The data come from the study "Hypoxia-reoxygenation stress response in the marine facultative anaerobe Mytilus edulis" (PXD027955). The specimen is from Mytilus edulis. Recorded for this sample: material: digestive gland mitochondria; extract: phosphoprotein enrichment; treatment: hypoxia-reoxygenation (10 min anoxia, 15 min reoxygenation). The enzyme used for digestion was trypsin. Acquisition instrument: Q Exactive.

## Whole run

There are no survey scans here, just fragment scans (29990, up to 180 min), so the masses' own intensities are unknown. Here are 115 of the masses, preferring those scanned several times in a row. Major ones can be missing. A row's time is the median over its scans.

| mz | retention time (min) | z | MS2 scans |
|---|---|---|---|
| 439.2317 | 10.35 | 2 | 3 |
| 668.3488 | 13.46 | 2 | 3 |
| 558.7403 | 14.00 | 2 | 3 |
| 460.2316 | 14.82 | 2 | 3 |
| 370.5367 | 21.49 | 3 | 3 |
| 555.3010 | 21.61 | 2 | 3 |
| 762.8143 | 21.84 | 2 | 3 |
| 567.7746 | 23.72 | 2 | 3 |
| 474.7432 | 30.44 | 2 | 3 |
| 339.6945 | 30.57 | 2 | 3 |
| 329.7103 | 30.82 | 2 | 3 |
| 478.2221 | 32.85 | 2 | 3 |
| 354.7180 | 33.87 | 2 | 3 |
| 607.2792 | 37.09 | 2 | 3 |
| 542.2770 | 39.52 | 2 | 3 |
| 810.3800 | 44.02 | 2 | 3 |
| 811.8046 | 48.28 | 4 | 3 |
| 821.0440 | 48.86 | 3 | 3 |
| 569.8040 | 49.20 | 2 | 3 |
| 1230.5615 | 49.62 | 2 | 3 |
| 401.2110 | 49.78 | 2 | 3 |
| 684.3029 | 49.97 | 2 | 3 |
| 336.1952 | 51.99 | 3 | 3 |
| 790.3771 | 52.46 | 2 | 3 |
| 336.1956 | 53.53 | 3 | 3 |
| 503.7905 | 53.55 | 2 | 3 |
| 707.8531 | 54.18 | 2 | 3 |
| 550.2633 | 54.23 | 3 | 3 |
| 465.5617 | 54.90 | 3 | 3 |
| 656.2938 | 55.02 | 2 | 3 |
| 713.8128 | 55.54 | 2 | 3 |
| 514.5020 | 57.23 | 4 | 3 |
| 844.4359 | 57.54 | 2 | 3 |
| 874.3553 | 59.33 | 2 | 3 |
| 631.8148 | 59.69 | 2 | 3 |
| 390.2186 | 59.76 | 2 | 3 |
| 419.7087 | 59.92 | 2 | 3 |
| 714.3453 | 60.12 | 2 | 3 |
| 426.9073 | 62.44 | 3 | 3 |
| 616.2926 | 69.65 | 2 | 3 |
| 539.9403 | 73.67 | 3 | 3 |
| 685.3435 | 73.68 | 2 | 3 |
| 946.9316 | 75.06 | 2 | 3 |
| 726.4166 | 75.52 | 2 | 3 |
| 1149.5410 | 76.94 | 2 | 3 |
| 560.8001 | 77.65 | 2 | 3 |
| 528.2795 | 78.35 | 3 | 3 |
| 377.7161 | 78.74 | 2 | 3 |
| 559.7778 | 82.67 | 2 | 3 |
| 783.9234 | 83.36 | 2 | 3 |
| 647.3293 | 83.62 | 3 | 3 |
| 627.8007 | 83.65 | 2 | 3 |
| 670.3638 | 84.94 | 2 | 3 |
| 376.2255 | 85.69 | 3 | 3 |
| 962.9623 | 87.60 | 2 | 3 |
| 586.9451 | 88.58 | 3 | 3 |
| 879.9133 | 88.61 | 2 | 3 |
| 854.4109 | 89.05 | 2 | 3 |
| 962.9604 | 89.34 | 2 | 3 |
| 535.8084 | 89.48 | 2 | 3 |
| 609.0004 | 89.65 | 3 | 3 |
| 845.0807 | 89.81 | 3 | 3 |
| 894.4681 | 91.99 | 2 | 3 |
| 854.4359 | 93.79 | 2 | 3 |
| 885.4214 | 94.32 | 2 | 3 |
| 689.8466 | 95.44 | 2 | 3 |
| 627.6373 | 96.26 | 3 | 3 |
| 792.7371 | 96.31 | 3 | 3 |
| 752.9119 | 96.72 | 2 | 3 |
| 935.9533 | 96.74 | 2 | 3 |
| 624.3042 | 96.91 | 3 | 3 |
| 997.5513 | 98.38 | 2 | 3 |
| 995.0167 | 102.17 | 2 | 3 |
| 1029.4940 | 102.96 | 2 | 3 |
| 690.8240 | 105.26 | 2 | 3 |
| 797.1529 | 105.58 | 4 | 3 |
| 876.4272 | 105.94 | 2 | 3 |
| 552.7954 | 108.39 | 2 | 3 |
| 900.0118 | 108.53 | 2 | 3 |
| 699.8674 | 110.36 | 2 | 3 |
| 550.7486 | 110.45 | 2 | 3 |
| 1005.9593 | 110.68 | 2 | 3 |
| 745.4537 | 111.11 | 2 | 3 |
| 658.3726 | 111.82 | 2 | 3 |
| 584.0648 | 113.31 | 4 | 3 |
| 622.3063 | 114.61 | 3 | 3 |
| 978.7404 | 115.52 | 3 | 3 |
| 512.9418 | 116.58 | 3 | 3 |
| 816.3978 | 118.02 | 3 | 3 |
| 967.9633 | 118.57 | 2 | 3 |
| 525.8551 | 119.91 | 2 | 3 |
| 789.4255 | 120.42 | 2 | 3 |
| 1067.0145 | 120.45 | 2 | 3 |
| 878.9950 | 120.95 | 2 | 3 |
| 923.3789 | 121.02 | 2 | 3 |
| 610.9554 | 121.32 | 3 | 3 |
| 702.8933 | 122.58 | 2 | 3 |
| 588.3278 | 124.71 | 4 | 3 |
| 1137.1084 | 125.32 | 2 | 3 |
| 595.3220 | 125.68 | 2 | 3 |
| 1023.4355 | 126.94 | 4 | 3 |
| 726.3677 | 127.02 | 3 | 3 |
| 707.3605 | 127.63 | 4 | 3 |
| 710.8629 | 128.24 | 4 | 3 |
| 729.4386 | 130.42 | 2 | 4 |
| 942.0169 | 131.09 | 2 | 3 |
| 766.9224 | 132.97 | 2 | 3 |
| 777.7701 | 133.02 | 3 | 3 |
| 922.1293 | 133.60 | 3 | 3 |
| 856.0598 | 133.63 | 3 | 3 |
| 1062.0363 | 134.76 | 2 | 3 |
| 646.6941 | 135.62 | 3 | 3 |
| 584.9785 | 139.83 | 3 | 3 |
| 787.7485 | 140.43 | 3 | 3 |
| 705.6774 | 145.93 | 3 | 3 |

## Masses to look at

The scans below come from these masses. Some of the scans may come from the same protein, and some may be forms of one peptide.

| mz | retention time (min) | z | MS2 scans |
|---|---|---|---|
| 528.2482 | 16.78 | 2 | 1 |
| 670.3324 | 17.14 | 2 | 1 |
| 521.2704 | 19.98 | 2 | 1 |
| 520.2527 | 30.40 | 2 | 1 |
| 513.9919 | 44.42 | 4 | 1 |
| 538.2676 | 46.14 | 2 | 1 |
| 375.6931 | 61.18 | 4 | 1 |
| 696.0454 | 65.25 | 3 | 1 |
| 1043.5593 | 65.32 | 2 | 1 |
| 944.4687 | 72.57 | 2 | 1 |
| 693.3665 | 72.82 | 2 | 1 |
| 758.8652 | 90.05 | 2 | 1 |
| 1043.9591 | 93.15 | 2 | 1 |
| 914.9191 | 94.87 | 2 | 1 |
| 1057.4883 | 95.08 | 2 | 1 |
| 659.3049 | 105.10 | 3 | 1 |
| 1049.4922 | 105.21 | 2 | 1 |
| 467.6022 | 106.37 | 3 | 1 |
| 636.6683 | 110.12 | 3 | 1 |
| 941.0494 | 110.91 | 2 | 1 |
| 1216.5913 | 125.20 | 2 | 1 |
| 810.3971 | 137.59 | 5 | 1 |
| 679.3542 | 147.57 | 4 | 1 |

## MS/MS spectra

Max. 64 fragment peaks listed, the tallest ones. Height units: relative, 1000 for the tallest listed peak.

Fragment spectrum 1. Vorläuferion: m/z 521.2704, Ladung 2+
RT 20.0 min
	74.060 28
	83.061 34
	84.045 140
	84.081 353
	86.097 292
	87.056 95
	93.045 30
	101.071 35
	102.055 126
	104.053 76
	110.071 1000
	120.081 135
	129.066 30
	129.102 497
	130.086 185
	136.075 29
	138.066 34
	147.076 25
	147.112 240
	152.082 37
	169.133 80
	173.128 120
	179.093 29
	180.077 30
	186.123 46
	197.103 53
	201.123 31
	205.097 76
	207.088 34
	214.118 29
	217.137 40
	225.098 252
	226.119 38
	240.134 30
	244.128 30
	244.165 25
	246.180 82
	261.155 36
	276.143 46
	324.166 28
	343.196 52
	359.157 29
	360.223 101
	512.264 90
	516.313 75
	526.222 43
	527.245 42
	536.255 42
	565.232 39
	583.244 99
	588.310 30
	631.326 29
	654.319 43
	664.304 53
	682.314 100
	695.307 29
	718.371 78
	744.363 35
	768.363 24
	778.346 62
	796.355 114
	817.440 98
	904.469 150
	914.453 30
Peak labels: imm. K-NH3 (84.081), imm. N (87.056), imm. H (110.071), y1-H2O (129.102), y1-NH3 (130.086), y1 (147.112), internal-VN-CO (186.123), a2 (197.103), b2-H2O (207.088), internal-VN (214.118), b2 (225.098), y2 (246.180), b3 (324.166), y3-NH3 (343.196), internal-VSDG (359.157), y3 (360.223), p-H2O++ (512.264), y5 (516.313), b5 (526.222), b6-H2O (565.232), b6 (583.244), a7 (654.319), b7-H2O (664.304), b7 (682.314), y7 (718.371), a8 (768.363), b8-H2O (778.346), b8 (796.355), y8 (817.440), y9 (904.469)
Peptide: HSVSDGVNVK
Confidence: 0.99
Close rivals: none close
From: SRCR domain-containing protein (MEDL_37371, A0A8S3T0M2)

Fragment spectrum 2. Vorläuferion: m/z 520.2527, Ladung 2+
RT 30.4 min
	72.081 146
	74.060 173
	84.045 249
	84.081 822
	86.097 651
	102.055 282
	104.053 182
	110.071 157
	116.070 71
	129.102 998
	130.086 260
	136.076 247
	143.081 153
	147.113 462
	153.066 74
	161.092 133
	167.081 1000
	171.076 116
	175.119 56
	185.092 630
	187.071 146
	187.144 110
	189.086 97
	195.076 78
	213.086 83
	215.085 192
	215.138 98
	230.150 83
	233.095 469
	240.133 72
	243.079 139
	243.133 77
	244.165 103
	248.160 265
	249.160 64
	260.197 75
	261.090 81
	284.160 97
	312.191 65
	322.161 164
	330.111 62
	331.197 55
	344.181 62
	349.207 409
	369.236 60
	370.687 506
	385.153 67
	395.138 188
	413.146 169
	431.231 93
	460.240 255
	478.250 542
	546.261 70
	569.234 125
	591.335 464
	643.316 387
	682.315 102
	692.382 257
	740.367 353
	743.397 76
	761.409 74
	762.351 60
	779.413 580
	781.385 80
Peak labels: imm. T (74.060), imm. E-H2O (84.045), imm. K-NH3 (84.081), imm. L/I (86.097), a1 (102.055), imm. M (104.053), y1-H2O (129.102), y1-NH3 (130.086), y1 (147.113), y2-H2O (230.150), a2 (233.095), b2-H2O (243.079), y2 (248.160), b2 (261.090), b3-H2O (330.111), y3-H2O (331.197), internal-TIE (344.181), y3 (349.207), y4-H2O (460.240), y4 (478.250), y5 (591.335), y6 (692.382), y7-H2O (761.409), y7 (779.413)
Peptide: EMSTIETTK
Confidence: 0.99
Close rivals: none close
From: Major vault protein (MEDL_1285, A0A8S3PSE1)

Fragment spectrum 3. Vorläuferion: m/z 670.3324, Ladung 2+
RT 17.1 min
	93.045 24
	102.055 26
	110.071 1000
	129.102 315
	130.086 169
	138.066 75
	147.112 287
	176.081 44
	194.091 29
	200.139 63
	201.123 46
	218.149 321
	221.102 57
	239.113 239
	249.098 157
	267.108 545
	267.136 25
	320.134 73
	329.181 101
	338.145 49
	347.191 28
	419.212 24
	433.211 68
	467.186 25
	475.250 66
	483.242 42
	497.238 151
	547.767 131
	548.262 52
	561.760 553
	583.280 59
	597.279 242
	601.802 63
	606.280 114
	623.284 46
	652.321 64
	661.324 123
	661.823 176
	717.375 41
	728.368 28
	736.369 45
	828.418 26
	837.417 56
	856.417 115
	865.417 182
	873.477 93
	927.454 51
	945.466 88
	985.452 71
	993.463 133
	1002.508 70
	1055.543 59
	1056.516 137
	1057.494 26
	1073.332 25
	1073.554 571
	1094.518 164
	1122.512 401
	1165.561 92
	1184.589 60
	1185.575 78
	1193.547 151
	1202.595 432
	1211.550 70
Peak labels: imm. E (102.055), imm. H (110.071), y1-H2O (129.102), y1-NH3 (130.086), y1 (147.112), y2-H2O (200.139), y2-NH3 (201.123), y2 (218.149), a2 (239.113), b2-H2O (249.098), b2 (267.108), b3-H2O (320.134), y3-H2O (329.181), b3 (338.145), y3 (347.191), b7++ (433.211), b4 (467.186), y4 (475.250), b8++ (497.238), b9++ (561.760), b10++ (597.279), y10++ (601.802), b5 (623.284), p-H2O++ (661.324), p-NH3++ (661.823), y6 (717.375), b6 (736.369), a7 (837.417), b7 (865.417), y7 (873.477), b8 (993.463), y8 (1002.508), y9-H2O (1055.543), y9 (1073.554), a9 (1094.518), b9 (1122.512), a10 (1165.561), y10-H2O (1184.589), y10-NH3 (1185.575), b10 (1193.547), y10 (1202.595)
Peptide: HEAERLEQEAK
Confidence: 0.99
Close rivals: none close
From: Major vault protein (MEDL_1285, A0A8S3PSE1)

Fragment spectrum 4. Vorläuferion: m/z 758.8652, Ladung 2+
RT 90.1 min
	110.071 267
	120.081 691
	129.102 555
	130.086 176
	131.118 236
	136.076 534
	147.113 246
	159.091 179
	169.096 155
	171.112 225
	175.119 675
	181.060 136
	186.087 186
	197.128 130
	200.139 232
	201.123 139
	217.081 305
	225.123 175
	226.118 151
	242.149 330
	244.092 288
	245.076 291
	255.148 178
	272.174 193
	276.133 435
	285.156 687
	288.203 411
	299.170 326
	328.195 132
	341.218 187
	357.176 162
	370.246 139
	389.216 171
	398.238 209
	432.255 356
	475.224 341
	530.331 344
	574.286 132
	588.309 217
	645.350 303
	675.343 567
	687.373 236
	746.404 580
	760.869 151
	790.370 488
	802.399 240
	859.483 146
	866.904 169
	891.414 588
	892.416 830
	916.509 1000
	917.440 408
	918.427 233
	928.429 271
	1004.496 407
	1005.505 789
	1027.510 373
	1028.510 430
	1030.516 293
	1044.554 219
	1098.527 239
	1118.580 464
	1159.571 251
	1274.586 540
Peak labels: y1 (175.119), a2 (217.081), b2 (245.076), y2 (288.203), internal-QGL (299.170), y4 (530.331), y5 (645.350), y6 (746.404), y7 (859.483), y8 (916.509), y9 (1044.554)
Peptide: DENNQGLTDLEIR
Confidence: 0.99
Close rivals: none close
From: CYP4B1 (MEDL_45659, A0A8S3TVS7)

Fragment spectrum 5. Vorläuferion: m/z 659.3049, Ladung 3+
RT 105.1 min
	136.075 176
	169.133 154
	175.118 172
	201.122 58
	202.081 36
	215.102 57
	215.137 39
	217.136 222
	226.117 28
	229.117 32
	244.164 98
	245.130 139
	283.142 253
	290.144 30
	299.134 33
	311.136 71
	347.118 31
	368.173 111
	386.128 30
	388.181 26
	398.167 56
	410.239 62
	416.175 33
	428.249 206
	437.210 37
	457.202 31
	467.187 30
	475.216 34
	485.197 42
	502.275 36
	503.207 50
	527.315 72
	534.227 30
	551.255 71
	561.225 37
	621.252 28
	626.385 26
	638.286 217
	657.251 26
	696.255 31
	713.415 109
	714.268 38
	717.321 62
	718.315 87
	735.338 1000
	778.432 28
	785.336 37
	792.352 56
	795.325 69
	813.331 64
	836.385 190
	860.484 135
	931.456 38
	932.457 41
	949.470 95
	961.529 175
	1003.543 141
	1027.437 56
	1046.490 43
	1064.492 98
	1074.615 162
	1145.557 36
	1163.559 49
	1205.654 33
Peak labels: imm. Y (136.075), y1 (175.118), internal-DL-CO (201.122), internal-SN (202.081), internal-VD (215.102), internal-LT (215.137), internal-DL (229.117), a2 (283.142), y2 (290.144), internal-PSN (299.134), b2 (311.136), internal-SSGD (347.118), y6++ (368.173), b3 (398.167), y3 (437.210), a4 (457.202), b4-H2O (467.187), b4 (485.197), y4-NH3 (534.227), y4 (551.255), internal-PSNFD (561.225), y5-NH3 (621.252), y5 (638.286), b6 (657.251), b7-H2O (696.255), b7 (714.268), y6-H2O (717.321), y6-NH3 (718.315), y6 (735.338), b8-H2O (795.325), b8 (813.331), y7 (836.385), y8-H2O (931.456), y8-H2O iso1 (932.457), y8 (949.470), b10 (1027.437), y9-H2O (1046.490), y9 (1064.492), y10-H2O (1145.557), y10 (1163.559)
Peptide: FYSSGDGVVDLTPSNFDR
Confidence: 0.99
Close rivals: none close
From: PDIA6 (MEDL_3784, A0A8S3Q0E7)

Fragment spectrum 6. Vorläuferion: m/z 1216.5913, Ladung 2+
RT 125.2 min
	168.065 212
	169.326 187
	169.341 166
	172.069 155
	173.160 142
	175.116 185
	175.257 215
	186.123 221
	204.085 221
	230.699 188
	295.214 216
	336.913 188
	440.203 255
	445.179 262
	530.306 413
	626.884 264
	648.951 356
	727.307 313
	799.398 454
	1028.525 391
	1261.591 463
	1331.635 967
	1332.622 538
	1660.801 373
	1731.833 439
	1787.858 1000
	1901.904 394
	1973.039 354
Peak labels: y1 (175.116), y4 (530.306), y7 (799.398), y10 (1028.525), y13 (1331.635), y18 (1787.858), b20 (1901.904)
Peptide: NMVDAIGANTLATMASAGPDQQVR isolated at M+1
Confidence: 0.90
Close rivals: none close
From: Major vault protein (MEDL_1285, A0A8S3PSE1)

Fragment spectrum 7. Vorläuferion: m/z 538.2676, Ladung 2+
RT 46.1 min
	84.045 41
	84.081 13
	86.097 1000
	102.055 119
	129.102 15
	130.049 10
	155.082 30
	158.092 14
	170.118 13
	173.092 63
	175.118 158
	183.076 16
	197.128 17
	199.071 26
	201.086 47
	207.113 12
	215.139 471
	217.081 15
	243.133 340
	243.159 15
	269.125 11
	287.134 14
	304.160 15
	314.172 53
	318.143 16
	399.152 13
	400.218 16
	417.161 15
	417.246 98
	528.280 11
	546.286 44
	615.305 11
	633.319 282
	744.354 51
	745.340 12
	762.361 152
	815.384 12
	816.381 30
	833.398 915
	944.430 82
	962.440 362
Peak labels: imm. E-H2O (84.045), imm. L/I (86.097), imm. E (102.055), y1-NH3 (158.092), internal-EA-CO (173.092), y1 (175.118), internal-EA-H2O (183.076), internal-ES-H2O (199.071), internal-EA (201.086), a2 (215.139), internal-ES (217.081), b2 (243.133), y2-NH3 (287.134), y2 (304.160), b3 (314.172), y3-NH3 (400.218), internal-EAES (417.161), y3 (417.246), y4-H2O (528.280), y4 (546.286), y5-H2O (615.305), y5 (633.319), y6-H2O (744.354), y6-NH3 (745.340), y6 (762.361), y7-H2O (815.384), y7 (833.398), y8-H2O (944.430), y8 (962.440)
Peptide: IEAESELER
Confidence: 0.99
Close rivals: none close
From: Major vault protein (MEDL_1285, A0A8S3PSE1)

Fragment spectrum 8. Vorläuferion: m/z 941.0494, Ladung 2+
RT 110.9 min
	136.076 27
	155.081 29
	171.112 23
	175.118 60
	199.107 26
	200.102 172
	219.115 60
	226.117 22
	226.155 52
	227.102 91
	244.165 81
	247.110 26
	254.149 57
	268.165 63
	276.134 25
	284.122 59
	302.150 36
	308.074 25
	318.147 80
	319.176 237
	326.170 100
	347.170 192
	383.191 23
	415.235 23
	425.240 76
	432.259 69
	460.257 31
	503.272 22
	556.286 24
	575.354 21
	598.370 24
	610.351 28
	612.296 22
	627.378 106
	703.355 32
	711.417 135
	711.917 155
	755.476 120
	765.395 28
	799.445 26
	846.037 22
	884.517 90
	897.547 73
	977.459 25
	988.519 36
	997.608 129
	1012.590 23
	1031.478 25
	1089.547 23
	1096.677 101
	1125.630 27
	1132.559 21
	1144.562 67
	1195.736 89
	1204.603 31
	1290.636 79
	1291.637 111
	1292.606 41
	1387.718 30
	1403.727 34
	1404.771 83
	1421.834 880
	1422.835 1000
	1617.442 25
Peak labels: y1 (175.118), b3 (200.102), internal-GAF (276.134), a4 (319.176), internal-PEV (326.170), b4 (347.170), internal-PEVV (425.240), a5 (432.259), b5 (460.257), y10++ (598.370), y5-NH3 (610.351), y5 (627.378), y12++ (711.417), y12++ iso1 (711.917), y6 (755.476), y7 (884.517), y8 (997.608), y9 (1096.677), y10 (1195.736), y12 (1421.834), y12 iso1 (1422.835)
Peptide: AGAFIPEVVLEKPELIR
Confidence: 0.99
Close rivals: none close
From: BHMT (MEDL_52936, A0A8S3UHK0)

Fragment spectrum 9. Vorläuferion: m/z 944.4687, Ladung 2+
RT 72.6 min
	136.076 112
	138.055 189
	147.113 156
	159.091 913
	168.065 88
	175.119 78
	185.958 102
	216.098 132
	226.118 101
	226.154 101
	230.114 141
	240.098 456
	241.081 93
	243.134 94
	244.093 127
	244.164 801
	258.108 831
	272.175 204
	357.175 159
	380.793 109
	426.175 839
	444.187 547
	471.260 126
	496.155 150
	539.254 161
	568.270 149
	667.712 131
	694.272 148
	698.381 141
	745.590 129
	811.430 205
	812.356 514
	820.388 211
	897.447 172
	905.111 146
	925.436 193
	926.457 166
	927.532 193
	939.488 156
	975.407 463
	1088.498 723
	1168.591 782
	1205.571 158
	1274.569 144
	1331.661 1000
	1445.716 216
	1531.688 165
Peak labels: imm. Y (136.076), y1 (147.113), imm. W (159.091), y2-H2O (226.154), a2 (230.114), b2-H2O (240.098), b2-NH3 (241.081), y2 (244.164), b2 (258.108), b3-H2O (426.175), b3 (444.187), b4-H2O (539.254), y7 (811.430), y8 (939.488), y10 (1168.591), y11 (1331.661), b12 (1531.688)
Peptide: EQWLYTQQTTHDIPK
Confidence: 0.99
Close rivals: none close
From: SRCR domain-containing protein (MEDL_37371, A0A8S3T0M2)

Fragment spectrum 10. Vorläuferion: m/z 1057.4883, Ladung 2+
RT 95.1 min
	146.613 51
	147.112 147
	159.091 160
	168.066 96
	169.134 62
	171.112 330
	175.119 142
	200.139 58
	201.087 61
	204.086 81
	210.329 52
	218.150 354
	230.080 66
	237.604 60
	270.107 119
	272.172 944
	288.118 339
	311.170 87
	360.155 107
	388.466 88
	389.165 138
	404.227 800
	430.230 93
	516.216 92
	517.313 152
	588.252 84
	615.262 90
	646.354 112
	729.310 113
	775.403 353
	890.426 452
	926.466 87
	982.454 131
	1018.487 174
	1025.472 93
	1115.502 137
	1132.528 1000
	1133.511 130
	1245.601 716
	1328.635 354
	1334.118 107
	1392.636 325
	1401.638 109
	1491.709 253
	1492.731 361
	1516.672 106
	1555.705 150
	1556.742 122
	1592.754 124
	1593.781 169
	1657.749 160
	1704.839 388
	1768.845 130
Peak labels: y1 (147.112), imm. W (159.091), b2 (171.112), y2-H2O (200.139), y2 (218.150), internal-TGE-H2O (270.107), internal-TGE (288.118), b4-H2O (311.170), internal-TGET (389.165), y3 (404.227), y4 (517.313), y5 (646.354), y6 (775.403), y7 (890.426), b9 (982.454), y8 (1018.487), y9-NH3 (1115.502), y9 (1132.528), y10 (1245.601), y11 (1392.636), y12-CH4SO (1491.709), y12 (1555.705), y13-CH4SO (1592.754)
Peptide: AVTGETYM[+15.9949]LNQDEELWAK
Confidence: 0.99
Close rivals: none close
From: Major vault protein (MEDL_1285, A0A8S3PSE1)

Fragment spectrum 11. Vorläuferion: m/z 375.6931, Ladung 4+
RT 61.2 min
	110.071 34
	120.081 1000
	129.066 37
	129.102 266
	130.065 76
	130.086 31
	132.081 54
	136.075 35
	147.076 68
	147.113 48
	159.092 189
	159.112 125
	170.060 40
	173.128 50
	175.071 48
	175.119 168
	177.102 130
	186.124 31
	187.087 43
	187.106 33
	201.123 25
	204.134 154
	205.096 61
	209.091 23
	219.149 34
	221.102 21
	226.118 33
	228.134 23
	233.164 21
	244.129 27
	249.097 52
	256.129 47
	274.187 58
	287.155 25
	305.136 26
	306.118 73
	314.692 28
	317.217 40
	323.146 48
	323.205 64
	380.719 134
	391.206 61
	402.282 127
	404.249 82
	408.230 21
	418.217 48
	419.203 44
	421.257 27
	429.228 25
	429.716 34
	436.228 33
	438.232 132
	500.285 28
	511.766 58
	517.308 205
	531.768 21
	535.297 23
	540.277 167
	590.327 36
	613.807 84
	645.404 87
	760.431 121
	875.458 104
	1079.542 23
Peak labels: imm. F (120.081), a2 (147.076), internal-SV-CO (159.112), b2 (175.071), y1 (175.119), internal-FG-CO (177.102), internal-SV (187.106), internal-FG (205.096), internal-DK (244.129), b3-H2O (256.129), y2 (274.187), y5-NH3++ (314.692), y5++ (323.205), y6++ (380.719), y3 (402.282), y7-H2O++ (429.228), y7-NH3++ (429.716), y7++ (438.232), y4-NH3 (500.285), y8++ (511.766), y4 (517.308), y9-NH3++ (531.768), y9++ (540.277), y10++ (613.807), y5 (645.404), y6 (760.431), y7 (875.458), y9 (1079.542)
Peptide: SSVFGFDDKDKVR
Confidence: 0.99
Close rivals: none close
From: Major vault protein (MEDL_1285, A0A8S3PSE1)

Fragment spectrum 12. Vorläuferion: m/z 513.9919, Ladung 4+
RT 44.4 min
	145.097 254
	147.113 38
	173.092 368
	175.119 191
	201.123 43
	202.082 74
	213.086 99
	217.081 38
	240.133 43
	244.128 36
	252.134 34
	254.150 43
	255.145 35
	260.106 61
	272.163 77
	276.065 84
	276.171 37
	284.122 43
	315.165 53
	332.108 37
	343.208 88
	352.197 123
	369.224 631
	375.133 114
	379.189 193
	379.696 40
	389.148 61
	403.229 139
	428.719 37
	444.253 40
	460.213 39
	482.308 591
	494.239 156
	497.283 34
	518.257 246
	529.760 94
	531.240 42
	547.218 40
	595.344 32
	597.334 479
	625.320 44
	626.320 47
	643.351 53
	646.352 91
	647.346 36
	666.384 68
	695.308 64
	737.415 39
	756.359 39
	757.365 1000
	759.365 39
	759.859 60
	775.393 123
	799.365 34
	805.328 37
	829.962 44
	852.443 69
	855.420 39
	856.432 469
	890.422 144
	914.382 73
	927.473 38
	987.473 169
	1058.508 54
Peak labels: a2 (145.097), b2 (173.092), y1 (175.119), b3-H2O (284.122), y5-NH3++ (315.165), internal-DTD (332.108), y3 (403.229), y8++ (494.239), y4 (518.257), y9++ (529.760), y5 (646.352), y12++ (695.308), y6 (775.393), y7 (890.422), y8 (987.473), y9 (1058.508)
Peptide: ATESFKDTDAPDEKDVER
Confidence: 0.99
Close rivals: none close
From: Major vault protein (MEDL_1285, A0A8S3PSE1)
Probable co-eluting peptide: TAVC[+57.0215]DIPPR (2+, m/z 514.76): y3 (369.224), y4 (482.308), b5 (547.218), y5 (597.334), y6 (757.365), y7 (856.432), y8 (927.473)

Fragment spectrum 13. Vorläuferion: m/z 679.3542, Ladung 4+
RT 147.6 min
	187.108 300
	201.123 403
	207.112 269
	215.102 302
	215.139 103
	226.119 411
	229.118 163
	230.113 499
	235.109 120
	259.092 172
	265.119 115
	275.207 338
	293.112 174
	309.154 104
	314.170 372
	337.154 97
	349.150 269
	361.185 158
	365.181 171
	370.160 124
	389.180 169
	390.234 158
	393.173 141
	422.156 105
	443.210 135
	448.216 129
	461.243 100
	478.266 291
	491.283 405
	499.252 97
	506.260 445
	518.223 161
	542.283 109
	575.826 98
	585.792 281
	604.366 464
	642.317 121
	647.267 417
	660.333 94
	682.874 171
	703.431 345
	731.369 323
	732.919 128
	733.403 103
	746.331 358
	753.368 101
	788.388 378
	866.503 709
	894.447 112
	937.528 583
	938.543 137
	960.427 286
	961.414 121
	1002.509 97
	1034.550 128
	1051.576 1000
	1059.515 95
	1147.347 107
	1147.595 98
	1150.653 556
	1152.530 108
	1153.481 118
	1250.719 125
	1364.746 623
Peak labels: y3-NH3++ (187.108), internal-EV-CO (201.123), internal-AY-CO (207.112), internal-VD (215.102), internal-LT (215.139), internal-PGA (226.119), internal-EV (229.118), b3 (230.113), internal-AY (235.109), internal-EE (259.092), internal-YE-CO (265.119), y2 (275.207), internal-YE (293.112), internal-VVD (314.170), internal-NAY (349.150), a4 (365.181), internal-PGAY (389.180), y3 (390.234), b4 (393.173), internal-YEE (422.156), internal-EVVD (443.210), internal-VNAY (448.216), a5 (478.266), y4 (491.283), b5 (506.260), internal-PGAYE (518.223), y10++ (575.826), y5 (604.366), b7-H2O (642.317), internal-PGAYEE (647.267), b7 (660.333), y12++ (682.874), y6 (703.431), b8 (731.369), y7 (866.503), b9 (894.447), y8 (937.528), y9-NH3 (1034.550), y9 (1051.576), y10 (1150.653), b11 (1152.530), y12 (1364.746)
Peptide: TGAYLPGAYEEVVDVVNAYVLTDKK
Confidence: 0.99
Close rivals: none close
From: Major vault protein (MEDL_1285, A0A8S3PSE1)

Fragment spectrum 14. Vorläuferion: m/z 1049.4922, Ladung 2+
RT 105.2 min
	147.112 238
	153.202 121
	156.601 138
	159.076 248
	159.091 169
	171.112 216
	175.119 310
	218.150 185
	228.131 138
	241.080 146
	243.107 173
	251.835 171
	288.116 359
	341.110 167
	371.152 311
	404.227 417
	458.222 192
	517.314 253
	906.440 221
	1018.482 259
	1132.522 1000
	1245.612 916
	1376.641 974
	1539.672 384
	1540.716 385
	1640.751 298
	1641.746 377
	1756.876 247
Compared with scan 10, the neutral mass is about 15.99 Da lighter. Recurring here: scan 10's b2, y1, y2, y3, y4, y8, y9 and y10. Shifted by that mass: that scan's y11 to 1376.641.
Peak labels: y1 (147.112), internal-TG (159.076), imm. W (159.091), b2 (171.112), y2 (218.150), internal-LN (228.131), internal-NQ (243.107), internal-TGE (288.116), y3 (404.227), b5 (458.222), y4 (517.314), y8 (1018.482), y9 (1132.522), y10 (1245.612), y11 (1376.641), y13 (1640.751), y13 iso1 (1641.746)
Peptide: AVTGETYMLNQDEELWAK
Confidence: 0.99
Close rivals: none close
From: Major vault protein (MEDL_1285, A0A8S3PSE1)

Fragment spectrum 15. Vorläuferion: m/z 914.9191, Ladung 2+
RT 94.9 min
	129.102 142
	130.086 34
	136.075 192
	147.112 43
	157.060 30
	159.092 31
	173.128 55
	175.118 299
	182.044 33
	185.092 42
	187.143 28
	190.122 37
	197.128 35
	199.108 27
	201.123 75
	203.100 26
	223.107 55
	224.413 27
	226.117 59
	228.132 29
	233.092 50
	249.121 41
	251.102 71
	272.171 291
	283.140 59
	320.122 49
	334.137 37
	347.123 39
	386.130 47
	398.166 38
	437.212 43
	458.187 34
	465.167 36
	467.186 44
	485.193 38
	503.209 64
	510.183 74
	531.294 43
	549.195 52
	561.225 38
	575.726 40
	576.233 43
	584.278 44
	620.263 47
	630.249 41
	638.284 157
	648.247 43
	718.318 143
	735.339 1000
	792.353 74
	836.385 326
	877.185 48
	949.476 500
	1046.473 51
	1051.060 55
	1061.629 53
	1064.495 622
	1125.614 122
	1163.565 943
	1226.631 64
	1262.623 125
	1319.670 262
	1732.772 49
Relative to scan 5, this peptide measures about 147.07 Da lighter. Shared peaks include scan 5's y1, y3, y5, y6, y7, y8, y9 and y10. Moved by the same mass: that scan's b3 to 251.102 (b2 here), b6 to 510.183 (b5 here).
Peak labels: imm. Y (136.075), y1 (175.118), internal-PS (185.092), internal-TP (199.108), a2 (223.107), b2-H2O (233.092), b2 (251.102), b3-H2O (320.122), y3 (437.212), b5 (510.183), b6-H2O (549.195), internal-PSNFD (561.225), y5 (638.284), y6-NH3 (718.318), y6 (735.339), y7 (836.385), y8 (949.476), y9-H2O (1046.473), y9 (1064.495), y10 (1163.565), y11 (1262.623)
Peptide: YSSGDGVVDLTPSNFDR
Confidence: 0.99
Close rivals: none close
From: PDIA6 (MEDL_3784, A0A8S3Q0E7)

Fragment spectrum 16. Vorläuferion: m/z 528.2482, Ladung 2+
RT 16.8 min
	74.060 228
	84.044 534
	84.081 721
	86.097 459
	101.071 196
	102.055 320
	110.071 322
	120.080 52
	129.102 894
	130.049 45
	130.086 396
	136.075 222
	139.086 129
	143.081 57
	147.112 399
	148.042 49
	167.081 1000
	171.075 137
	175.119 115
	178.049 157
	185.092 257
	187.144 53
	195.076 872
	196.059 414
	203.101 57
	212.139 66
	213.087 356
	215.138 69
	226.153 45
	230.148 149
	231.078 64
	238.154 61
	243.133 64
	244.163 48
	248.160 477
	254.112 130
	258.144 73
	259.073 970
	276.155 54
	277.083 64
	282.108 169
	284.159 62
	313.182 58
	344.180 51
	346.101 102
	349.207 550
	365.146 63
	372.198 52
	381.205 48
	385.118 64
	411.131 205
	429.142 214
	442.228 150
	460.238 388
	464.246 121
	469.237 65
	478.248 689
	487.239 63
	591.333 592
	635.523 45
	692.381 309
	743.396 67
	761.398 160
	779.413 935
Compared with scan 2, this peptide measures about 15.99 Da heavier. Shared peaks include scan 2's y1, y2, y3, y4, y5, y6 and y7. Shifted by that mass: scan 2's b2 to 277.083.
Peak labels: imm. T (74.060), imm. E-H2O (84.044), imm. K-NH3 (84.081), imm. L/I (86.097), a1 (102.055), y1-H2O (129.102), y1-NH3 (130.086), y1 (147.112), internal-TT-H2O (185.092), internal-TI-CO (187.144), internal-TT (203.101), b2-CH4SO (213.087), internal-TI (215.138), y2-H2O (230.148), internal-IE (243.133), y2 (248.160), b2-H2O (259.073), b2 (277.083), internal-TIE (344.180), y3 (349.207), y7-H2O++ (381.205), y4-H2O (460.238), y4 (478.248), y5 (591.333), y6 (692.381), y7-H2O (761.398), y7 (779.413)
Peptide: EM[+15.9949]STIETTK
Confidence: 0.99
Close rivals: none close
From: Major vault protein (MEDL_1285, A0A8S3PSE1)

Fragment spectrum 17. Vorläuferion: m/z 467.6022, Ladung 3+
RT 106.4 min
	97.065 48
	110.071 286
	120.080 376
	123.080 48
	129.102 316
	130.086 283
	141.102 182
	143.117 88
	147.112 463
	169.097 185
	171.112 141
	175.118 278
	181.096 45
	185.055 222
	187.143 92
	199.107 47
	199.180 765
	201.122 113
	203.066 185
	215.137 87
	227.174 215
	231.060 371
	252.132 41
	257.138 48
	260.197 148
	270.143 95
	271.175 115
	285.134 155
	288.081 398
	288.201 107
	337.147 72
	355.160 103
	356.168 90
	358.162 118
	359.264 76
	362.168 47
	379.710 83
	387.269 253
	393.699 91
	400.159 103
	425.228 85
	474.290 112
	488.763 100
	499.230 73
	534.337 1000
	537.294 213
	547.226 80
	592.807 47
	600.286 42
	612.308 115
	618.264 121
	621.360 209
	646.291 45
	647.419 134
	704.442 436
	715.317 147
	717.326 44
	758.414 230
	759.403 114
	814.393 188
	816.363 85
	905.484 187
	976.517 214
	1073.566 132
Peak labels: imm. H (110.071), imm. F (120.080), y1-H2O (129.102), y1-NH3 (130.086), y1 (147.112), a2 (199.180), b2 (227.174), internal-TPA-H2O (252.132), y2 (260.197), internal-TPA (270.143), internal-AFH (356.168), y3 (359.264), internal-FDV (362.168), y6++ (379.710), internal-HFD (400.159), y4 (474.290), y8++ (488.763), internal-HFDV (499.230), y9++ (537.294), internal-FHFD (547.226), internal-PAFHF (600.286), y5 (621.360), internal-PAFHFD (715.317), y6 (758.414), y7 (905.484), y8 (976.517), y9 (1073.566)
Peptide: LLTPAFHFDVLK
Confidence: 0.99
Close rivals: none close
From: CYP4B1 (MEDL_45659, A0A8S3TVS7)

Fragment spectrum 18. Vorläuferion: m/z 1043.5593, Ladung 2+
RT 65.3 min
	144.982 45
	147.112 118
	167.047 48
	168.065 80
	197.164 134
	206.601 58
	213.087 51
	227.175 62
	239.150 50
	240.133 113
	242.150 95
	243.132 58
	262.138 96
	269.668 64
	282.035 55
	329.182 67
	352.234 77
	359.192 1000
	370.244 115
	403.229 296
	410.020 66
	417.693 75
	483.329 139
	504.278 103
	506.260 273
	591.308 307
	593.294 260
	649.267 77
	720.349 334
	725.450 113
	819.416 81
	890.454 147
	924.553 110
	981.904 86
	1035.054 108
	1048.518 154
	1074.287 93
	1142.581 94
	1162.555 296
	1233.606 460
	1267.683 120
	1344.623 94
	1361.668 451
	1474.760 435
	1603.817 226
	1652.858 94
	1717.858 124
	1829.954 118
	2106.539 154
Peak labels: y1 (147.112), internal-LL (227.175), b2-H2O (239.150), b2-NH3 (240.133), internal-QL (242.150), internal-LE (243.132), y3-NH3 (329.182), b3-H2O (352.234), b3 (370.244), y4 (403.229), b4 (483.329), y5 (504.278), y6 (591.308), y7 (720.349), b6 (725.450), y8 (819.416), y9 (890.454), b8 (924.553), p-NH3++ (1035.054), y11 (1048.518), y12 (1162.555), y13 (1233.606), b12 (1267.683), y14-NH3 (1344.623), y14 (1361.668), y15 (1474.760), y16 (1603.817), y18 (1829.954)
Peptide: KQLLELQANSAAVESTGQAK
Confidence: 0.99
Close rivals: none close
From: Major vault protein (MEDL_1285, A0A8S3PSE1)

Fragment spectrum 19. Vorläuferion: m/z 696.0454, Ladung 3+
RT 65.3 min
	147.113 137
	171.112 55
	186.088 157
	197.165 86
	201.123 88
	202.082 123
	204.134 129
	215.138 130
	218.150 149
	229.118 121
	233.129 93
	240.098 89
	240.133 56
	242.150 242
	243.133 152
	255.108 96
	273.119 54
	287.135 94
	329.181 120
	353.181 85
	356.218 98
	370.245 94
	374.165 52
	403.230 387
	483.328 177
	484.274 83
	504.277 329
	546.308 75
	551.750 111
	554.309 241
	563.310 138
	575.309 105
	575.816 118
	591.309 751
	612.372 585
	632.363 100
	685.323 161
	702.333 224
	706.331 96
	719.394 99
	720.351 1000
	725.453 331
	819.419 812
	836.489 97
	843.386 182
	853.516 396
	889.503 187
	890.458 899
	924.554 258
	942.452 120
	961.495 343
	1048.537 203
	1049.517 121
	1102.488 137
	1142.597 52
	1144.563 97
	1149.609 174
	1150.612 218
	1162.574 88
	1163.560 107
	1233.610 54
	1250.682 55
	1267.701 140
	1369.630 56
Same neutral mass as scan 18, in a different charge state and at about the same time. Shared peaks include that scan's y5, y6, y7, y8, y9, y11, y12 and y13.
Peak labels: y1 (147.113), internal-AV (171.112), internal-AN (186.088), y2-NH3 (201.123), internal-NS (202.082), internal-LE-CO (215.138), y2 (218.150), internal-VE (229.118), b2-NH3 (240.133), internal-QL (242.150), internal-LE (243.133), internal-ANS-H2O (255.108), internal-ANS (273.119), internal-TGQ (287.135), y3-NH3 (329.181), internal-LLE (356.218), b3 (370.245), internal-STGQ (374.165), y4 (403.230), b4 (483.328), internal-QLLE (484.274), y5 (504.277), b10-H2O++ (554.309), b10++ (563.310), y6 (591.309), b5 (612.372), y7-H2O (702.333), y7 (720.351), b6 (725.453), y8 (819.419), b7-NH3 (836.489), b7 (853.516), y9 (890.458), b8 (924.554), y10 (961.495), y11 (1048.537), y12-H2O (1144.563), y12 (1162.574), y13 (1233.610), b12-NH3 (1250.682), b12 (1267.701)
Peptide: KQLLELQANSAAVESTGQAK
Confidence: 0.99
Close rivals: none close
From: Major vault protein (MEDL_1285, A0A8S3PSE1)

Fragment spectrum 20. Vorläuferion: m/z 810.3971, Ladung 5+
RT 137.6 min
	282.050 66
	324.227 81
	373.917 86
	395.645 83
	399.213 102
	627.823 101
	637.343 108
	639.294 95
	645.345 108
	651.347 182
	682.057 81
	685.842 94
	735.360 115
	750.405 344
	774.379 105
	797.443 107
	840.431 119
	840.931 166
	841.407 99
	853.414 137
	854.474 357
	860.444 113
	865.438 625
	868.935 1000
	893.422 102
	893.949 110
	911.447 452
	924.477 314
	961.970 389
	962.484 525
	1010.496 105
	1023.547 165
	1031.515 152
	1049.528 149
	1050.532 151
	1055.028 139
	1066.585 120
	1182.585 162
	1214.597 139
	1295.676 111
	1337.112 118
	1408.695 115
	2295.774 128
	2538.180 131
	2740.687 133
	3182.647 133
Peak labels: y3 (399.213), y5 (645.345), b6 (651.347), y12++ (735.360), b7 (750.405), y6 (774.379), y14++ (840.431), y14++ iso1 (840.931), b8 (865.438), y15++ (868.935), y7-H2O (893.422), y7 (911.447), y16++ (961.970), b9 (962.484), b10-H2O (1031.515), b10 (1049.528), b10 iso1 (1050.532), y17++ (1055.028)
Peptide: DIATHLVDPSITLDGNYNWWGPLTDDKVHEFVHSR
Confidence: 0.90
Close rivals: none close
From: SRCR domain-containing protein (MEDL_37371, A0A8S3T0M2)

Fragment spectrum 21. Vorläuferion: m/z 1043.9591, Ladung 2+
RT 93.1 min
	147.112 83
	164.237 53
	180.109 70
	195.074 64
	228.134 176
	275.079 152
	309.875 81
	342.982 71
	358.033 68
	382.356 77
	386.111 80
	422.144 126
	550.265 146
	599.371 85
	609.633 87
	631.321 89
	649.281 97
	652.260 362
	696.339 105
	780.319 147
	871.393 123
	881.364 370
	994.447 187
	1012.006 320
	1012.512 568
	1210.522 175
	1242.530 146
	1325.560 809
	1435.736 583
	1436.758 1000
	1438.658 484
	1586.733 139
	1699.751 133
Peak labels: y1 (147.112), b2 (228.134), internal-C[+57.0215]N (275.079), b5 (649.281), y5 (652.260), y6 (780.319), y7 (881.364), y8 (994.447), y10 (1210.522), y11 (1325.560), y14 (1699.751)
Peptide: VQC[+57.0215]NFLDTDLTQC[+57.0215]ESEK
Confidence: 0.99
Close rivals: none close
From: SRCR domain-containing protein (MEDL_37371, A0A8S3T0M2)

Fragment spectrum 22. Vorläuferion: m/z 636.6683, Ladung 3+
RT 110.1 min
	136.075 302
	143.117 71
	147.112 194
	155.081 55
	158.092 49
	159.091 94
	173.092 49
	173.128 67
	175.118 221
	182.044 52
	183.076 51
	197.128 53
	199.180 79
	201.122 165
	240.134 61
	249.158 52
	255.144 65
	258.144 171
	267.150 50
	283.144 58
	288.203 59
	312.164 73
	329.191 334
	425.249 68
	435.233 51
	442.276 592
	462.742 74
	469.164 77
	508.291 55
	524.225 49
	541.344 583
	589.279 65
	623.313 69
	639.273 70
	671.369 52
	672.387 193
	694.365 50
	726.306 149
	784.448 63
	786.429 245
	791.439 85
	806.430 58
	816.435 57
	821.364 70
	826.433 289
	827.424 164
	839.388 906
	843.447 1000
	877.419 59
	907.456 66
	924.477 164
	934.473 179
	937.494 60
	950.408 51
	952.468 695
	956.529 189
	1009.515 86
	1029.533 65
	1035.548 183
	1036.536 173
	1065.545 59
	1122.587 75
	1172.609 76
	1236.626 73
Peak labels: internal-GP (155.081), y1-NH3 (158.092), a2 (173.128), y1 (175.118), b2 (201.122), b3-H2O (240.134), y2-NH3 (255.144), b3 (258.144), b6++ (312.164), y3 (329.191), y4-NH3 (425.249), y4 (442.276), internal-HDTD (469.164), b5 (508.291), y5 (541.344), b6 (623.313), y6 (672.387), y7 (786.429), b8-H2O (821.364), y8-NH3 (826.433), b8 (839.388), y8 (843.447), a9 (924.477), b9-H2O (934.473), b9 (952.468), y9 (956.529), b10 (1065.545), b11 (1122.587), b12 (1236.626)
Peptide: LSGLHDTDIIGNMVLGPR
Confidence: 0.90
Close rivals: none close
From: Rhotekin (MEDL_16656, A0A8S3R4T3)

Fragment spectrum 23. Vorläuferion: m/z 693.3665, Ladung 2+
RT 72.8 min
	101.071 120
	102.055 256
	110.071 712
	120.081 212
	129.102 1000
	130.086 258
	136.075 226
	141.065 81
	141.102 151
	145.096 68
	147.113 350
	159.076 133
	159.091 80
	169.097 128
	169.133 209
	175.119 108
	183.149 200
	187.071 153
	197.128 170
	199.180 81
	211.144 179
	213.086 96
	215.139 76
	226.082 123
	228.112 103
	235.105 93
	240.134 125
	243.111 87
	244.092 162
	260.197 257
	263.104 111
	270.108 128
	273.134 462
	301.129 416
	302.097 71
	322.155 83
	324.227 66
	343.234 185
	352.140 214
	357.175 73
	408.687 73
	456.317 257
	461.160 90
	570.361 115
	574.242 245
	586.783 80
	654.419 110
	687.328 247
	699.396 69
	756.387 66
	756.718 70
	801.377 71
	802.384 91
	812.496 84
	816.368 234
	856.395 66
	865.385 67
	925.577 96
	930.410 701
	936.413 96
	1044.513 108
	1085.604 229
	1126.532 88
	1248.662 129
Peak labels: imm. E (102.055), imm. H (110.071), y1-H2O (129.102), y1-NH3 (130.086), imm. Y (136.075), y1 (147.113), internal-PV-CO (169.133), internal-PV (197.128), internal-EN-H2O (226.082), internal-EN (244.092), y2 (260.197), a2 (273.134), b2 (301.129), internal-IEN (357.175), b6++ (408.687), y4 (456.317), b3 (461.160), y5 (570.361), b4 (574.242), b5 (687.328), y6 (699.396), b6 (816.368), y8 (925.577), b7 (930.410), y9 (1085.604), b9 (1126.532), y10 (1248.662)
Peptide: HYC[+57.0215]IIENPVLK
Confidence: 0.99
Close rivals: none close
From: Major vault protein (MEDL_1285, A0A8S3PSE1)

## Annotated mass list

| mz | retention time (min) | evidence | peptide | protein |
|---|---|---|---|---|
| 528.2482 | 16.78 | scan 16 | EM[+15.9949]STIETTK | Major vault protein (A0A8S3PSE1) |
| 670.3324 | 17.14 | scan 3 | HEAERLEQEAK | Major vault protein (A0A8S3PSE1) |
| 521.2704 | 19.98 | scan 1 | HSVSDGVNVK | SRCR domain-containing protein (A0A8S3T0M2) |
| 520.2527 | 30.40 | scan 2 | EMSTIETTK | Major vault protein (A0A8S3PSE1) |
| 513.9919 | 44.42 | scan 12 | ATESFKDTDAPDEKDVER | Major vault protein (A0A8S3PSE1) |
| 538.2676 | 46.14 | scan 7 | IEAESELER | Major vault protein (A0A8S3PSE1) |
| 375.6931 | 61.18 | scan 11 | SSVFGFDDKDKVR | Major vault protein (A0A8S3PSE1) |
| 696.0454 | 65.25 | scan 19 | KQLLELQANSAAVESTGQAK | Major vault protein (A0A8S3PSE1) |
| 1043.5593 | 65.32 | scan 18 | KQLLELQANSAAVESTGQAK | Major vault protein (A0A8S3PSE1) |
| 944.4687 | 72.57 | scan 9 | EQWLYTQQTTHDIPK | SRCR domain-containing protein (A0A8S3T0M2) |
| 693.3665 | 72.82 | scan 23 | HYC[+57.0215]IIENPVLK | Major vault protein (A0A8S3PSE1) |
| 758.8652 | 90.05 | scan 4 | DENNQGLTDLEIR | CYP4B1 (A0A8S3TVS7) |
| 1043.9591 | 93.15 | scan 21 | VQC[+57.0215]NFLDTDLTQC[+57.0215]ESEK | SRCR domain-containing protein (A0A8S3T0M2) |
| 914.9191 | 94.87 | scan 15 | YSSGDGVVDLTPSNFDR | PDIA6 (A0A8S3Q0E7) |
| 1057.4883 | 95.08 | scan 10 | AVTGETYM[+15.9949]LNQDEELWAK | Major vault protein (A0A8S3PSE1) |
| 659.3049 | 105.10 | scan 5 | FYSSGDGVVDLTPSNFDR | PDIA6 (A0A8S3Q0E7) |
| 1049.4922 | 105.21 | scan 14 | AVTGETYMLNQDEELWAK | Major vault protein (A0A8S3PSE1) |
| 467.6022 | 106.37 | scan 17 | LLTPAFHFDVLK | CYP4B1 (A0A8S3TVS7) |
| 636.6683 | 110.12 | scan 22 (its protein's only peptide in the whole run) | LSGLHDTDIIGNMVLGPR | Rhotekin (A0A8S3R4T3) (rests on one peptide) |
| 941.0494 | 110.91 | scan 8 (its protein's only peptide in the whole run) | AGAFIPEVVLEKPELIR | BHMT (A0A8S3UHK0) (rests on one peptide) |
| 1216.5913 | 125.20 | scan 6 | NMVDAIGANTLATMASAGPDQQVR isolated at M+1 | Major vault protein (A0A8S3PSE1) |
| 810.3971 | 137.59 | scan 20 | DIATHLVDPSITLDGNYNWWGPLTDDKVHEFVHSR | SRCR domain-containing protein (A0A8S3T0M2) |
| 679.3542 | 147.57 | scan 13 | TGAYLPGAYEEVVDVVNAYVLTDKK | Major vault protein (A0A8S3PSE1) |

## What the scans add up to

- Scans 1, 9, 20 and 21: 4 peptides of SRCR domain-containing protein (MEDL_37371, A0A8S3T0M2). These scans cover residues 752-786, 807-821, 984-1000 and 1079-1088 of its 1239 residues.
- Scans 2, 3, 6, 7, 10, 11, 12, 13, 14, 16, 18, 19 and 23: 10 peptides of Major vault protein (MEDL_1285, A0A8S3PSE1). These scans cover residues 85-95, 229-253, 364-381, 430-447, 602-614, 666-676, 695-714, 744-752, 777-785 and 788-811 of its 858 residues.
- Scans 4 and 17: 2 peptides of CYP4B1 (MEDL_45659, A0A8S3TVS7). These scans cover residues 143-154 and 329-341 of its 541 residues.
- Scans 5 and 15: 2 peptides of PDIA6 (MEDL_3784, A0A8S3Q0E7). These scans cover residues 57-74 of its 168 residues.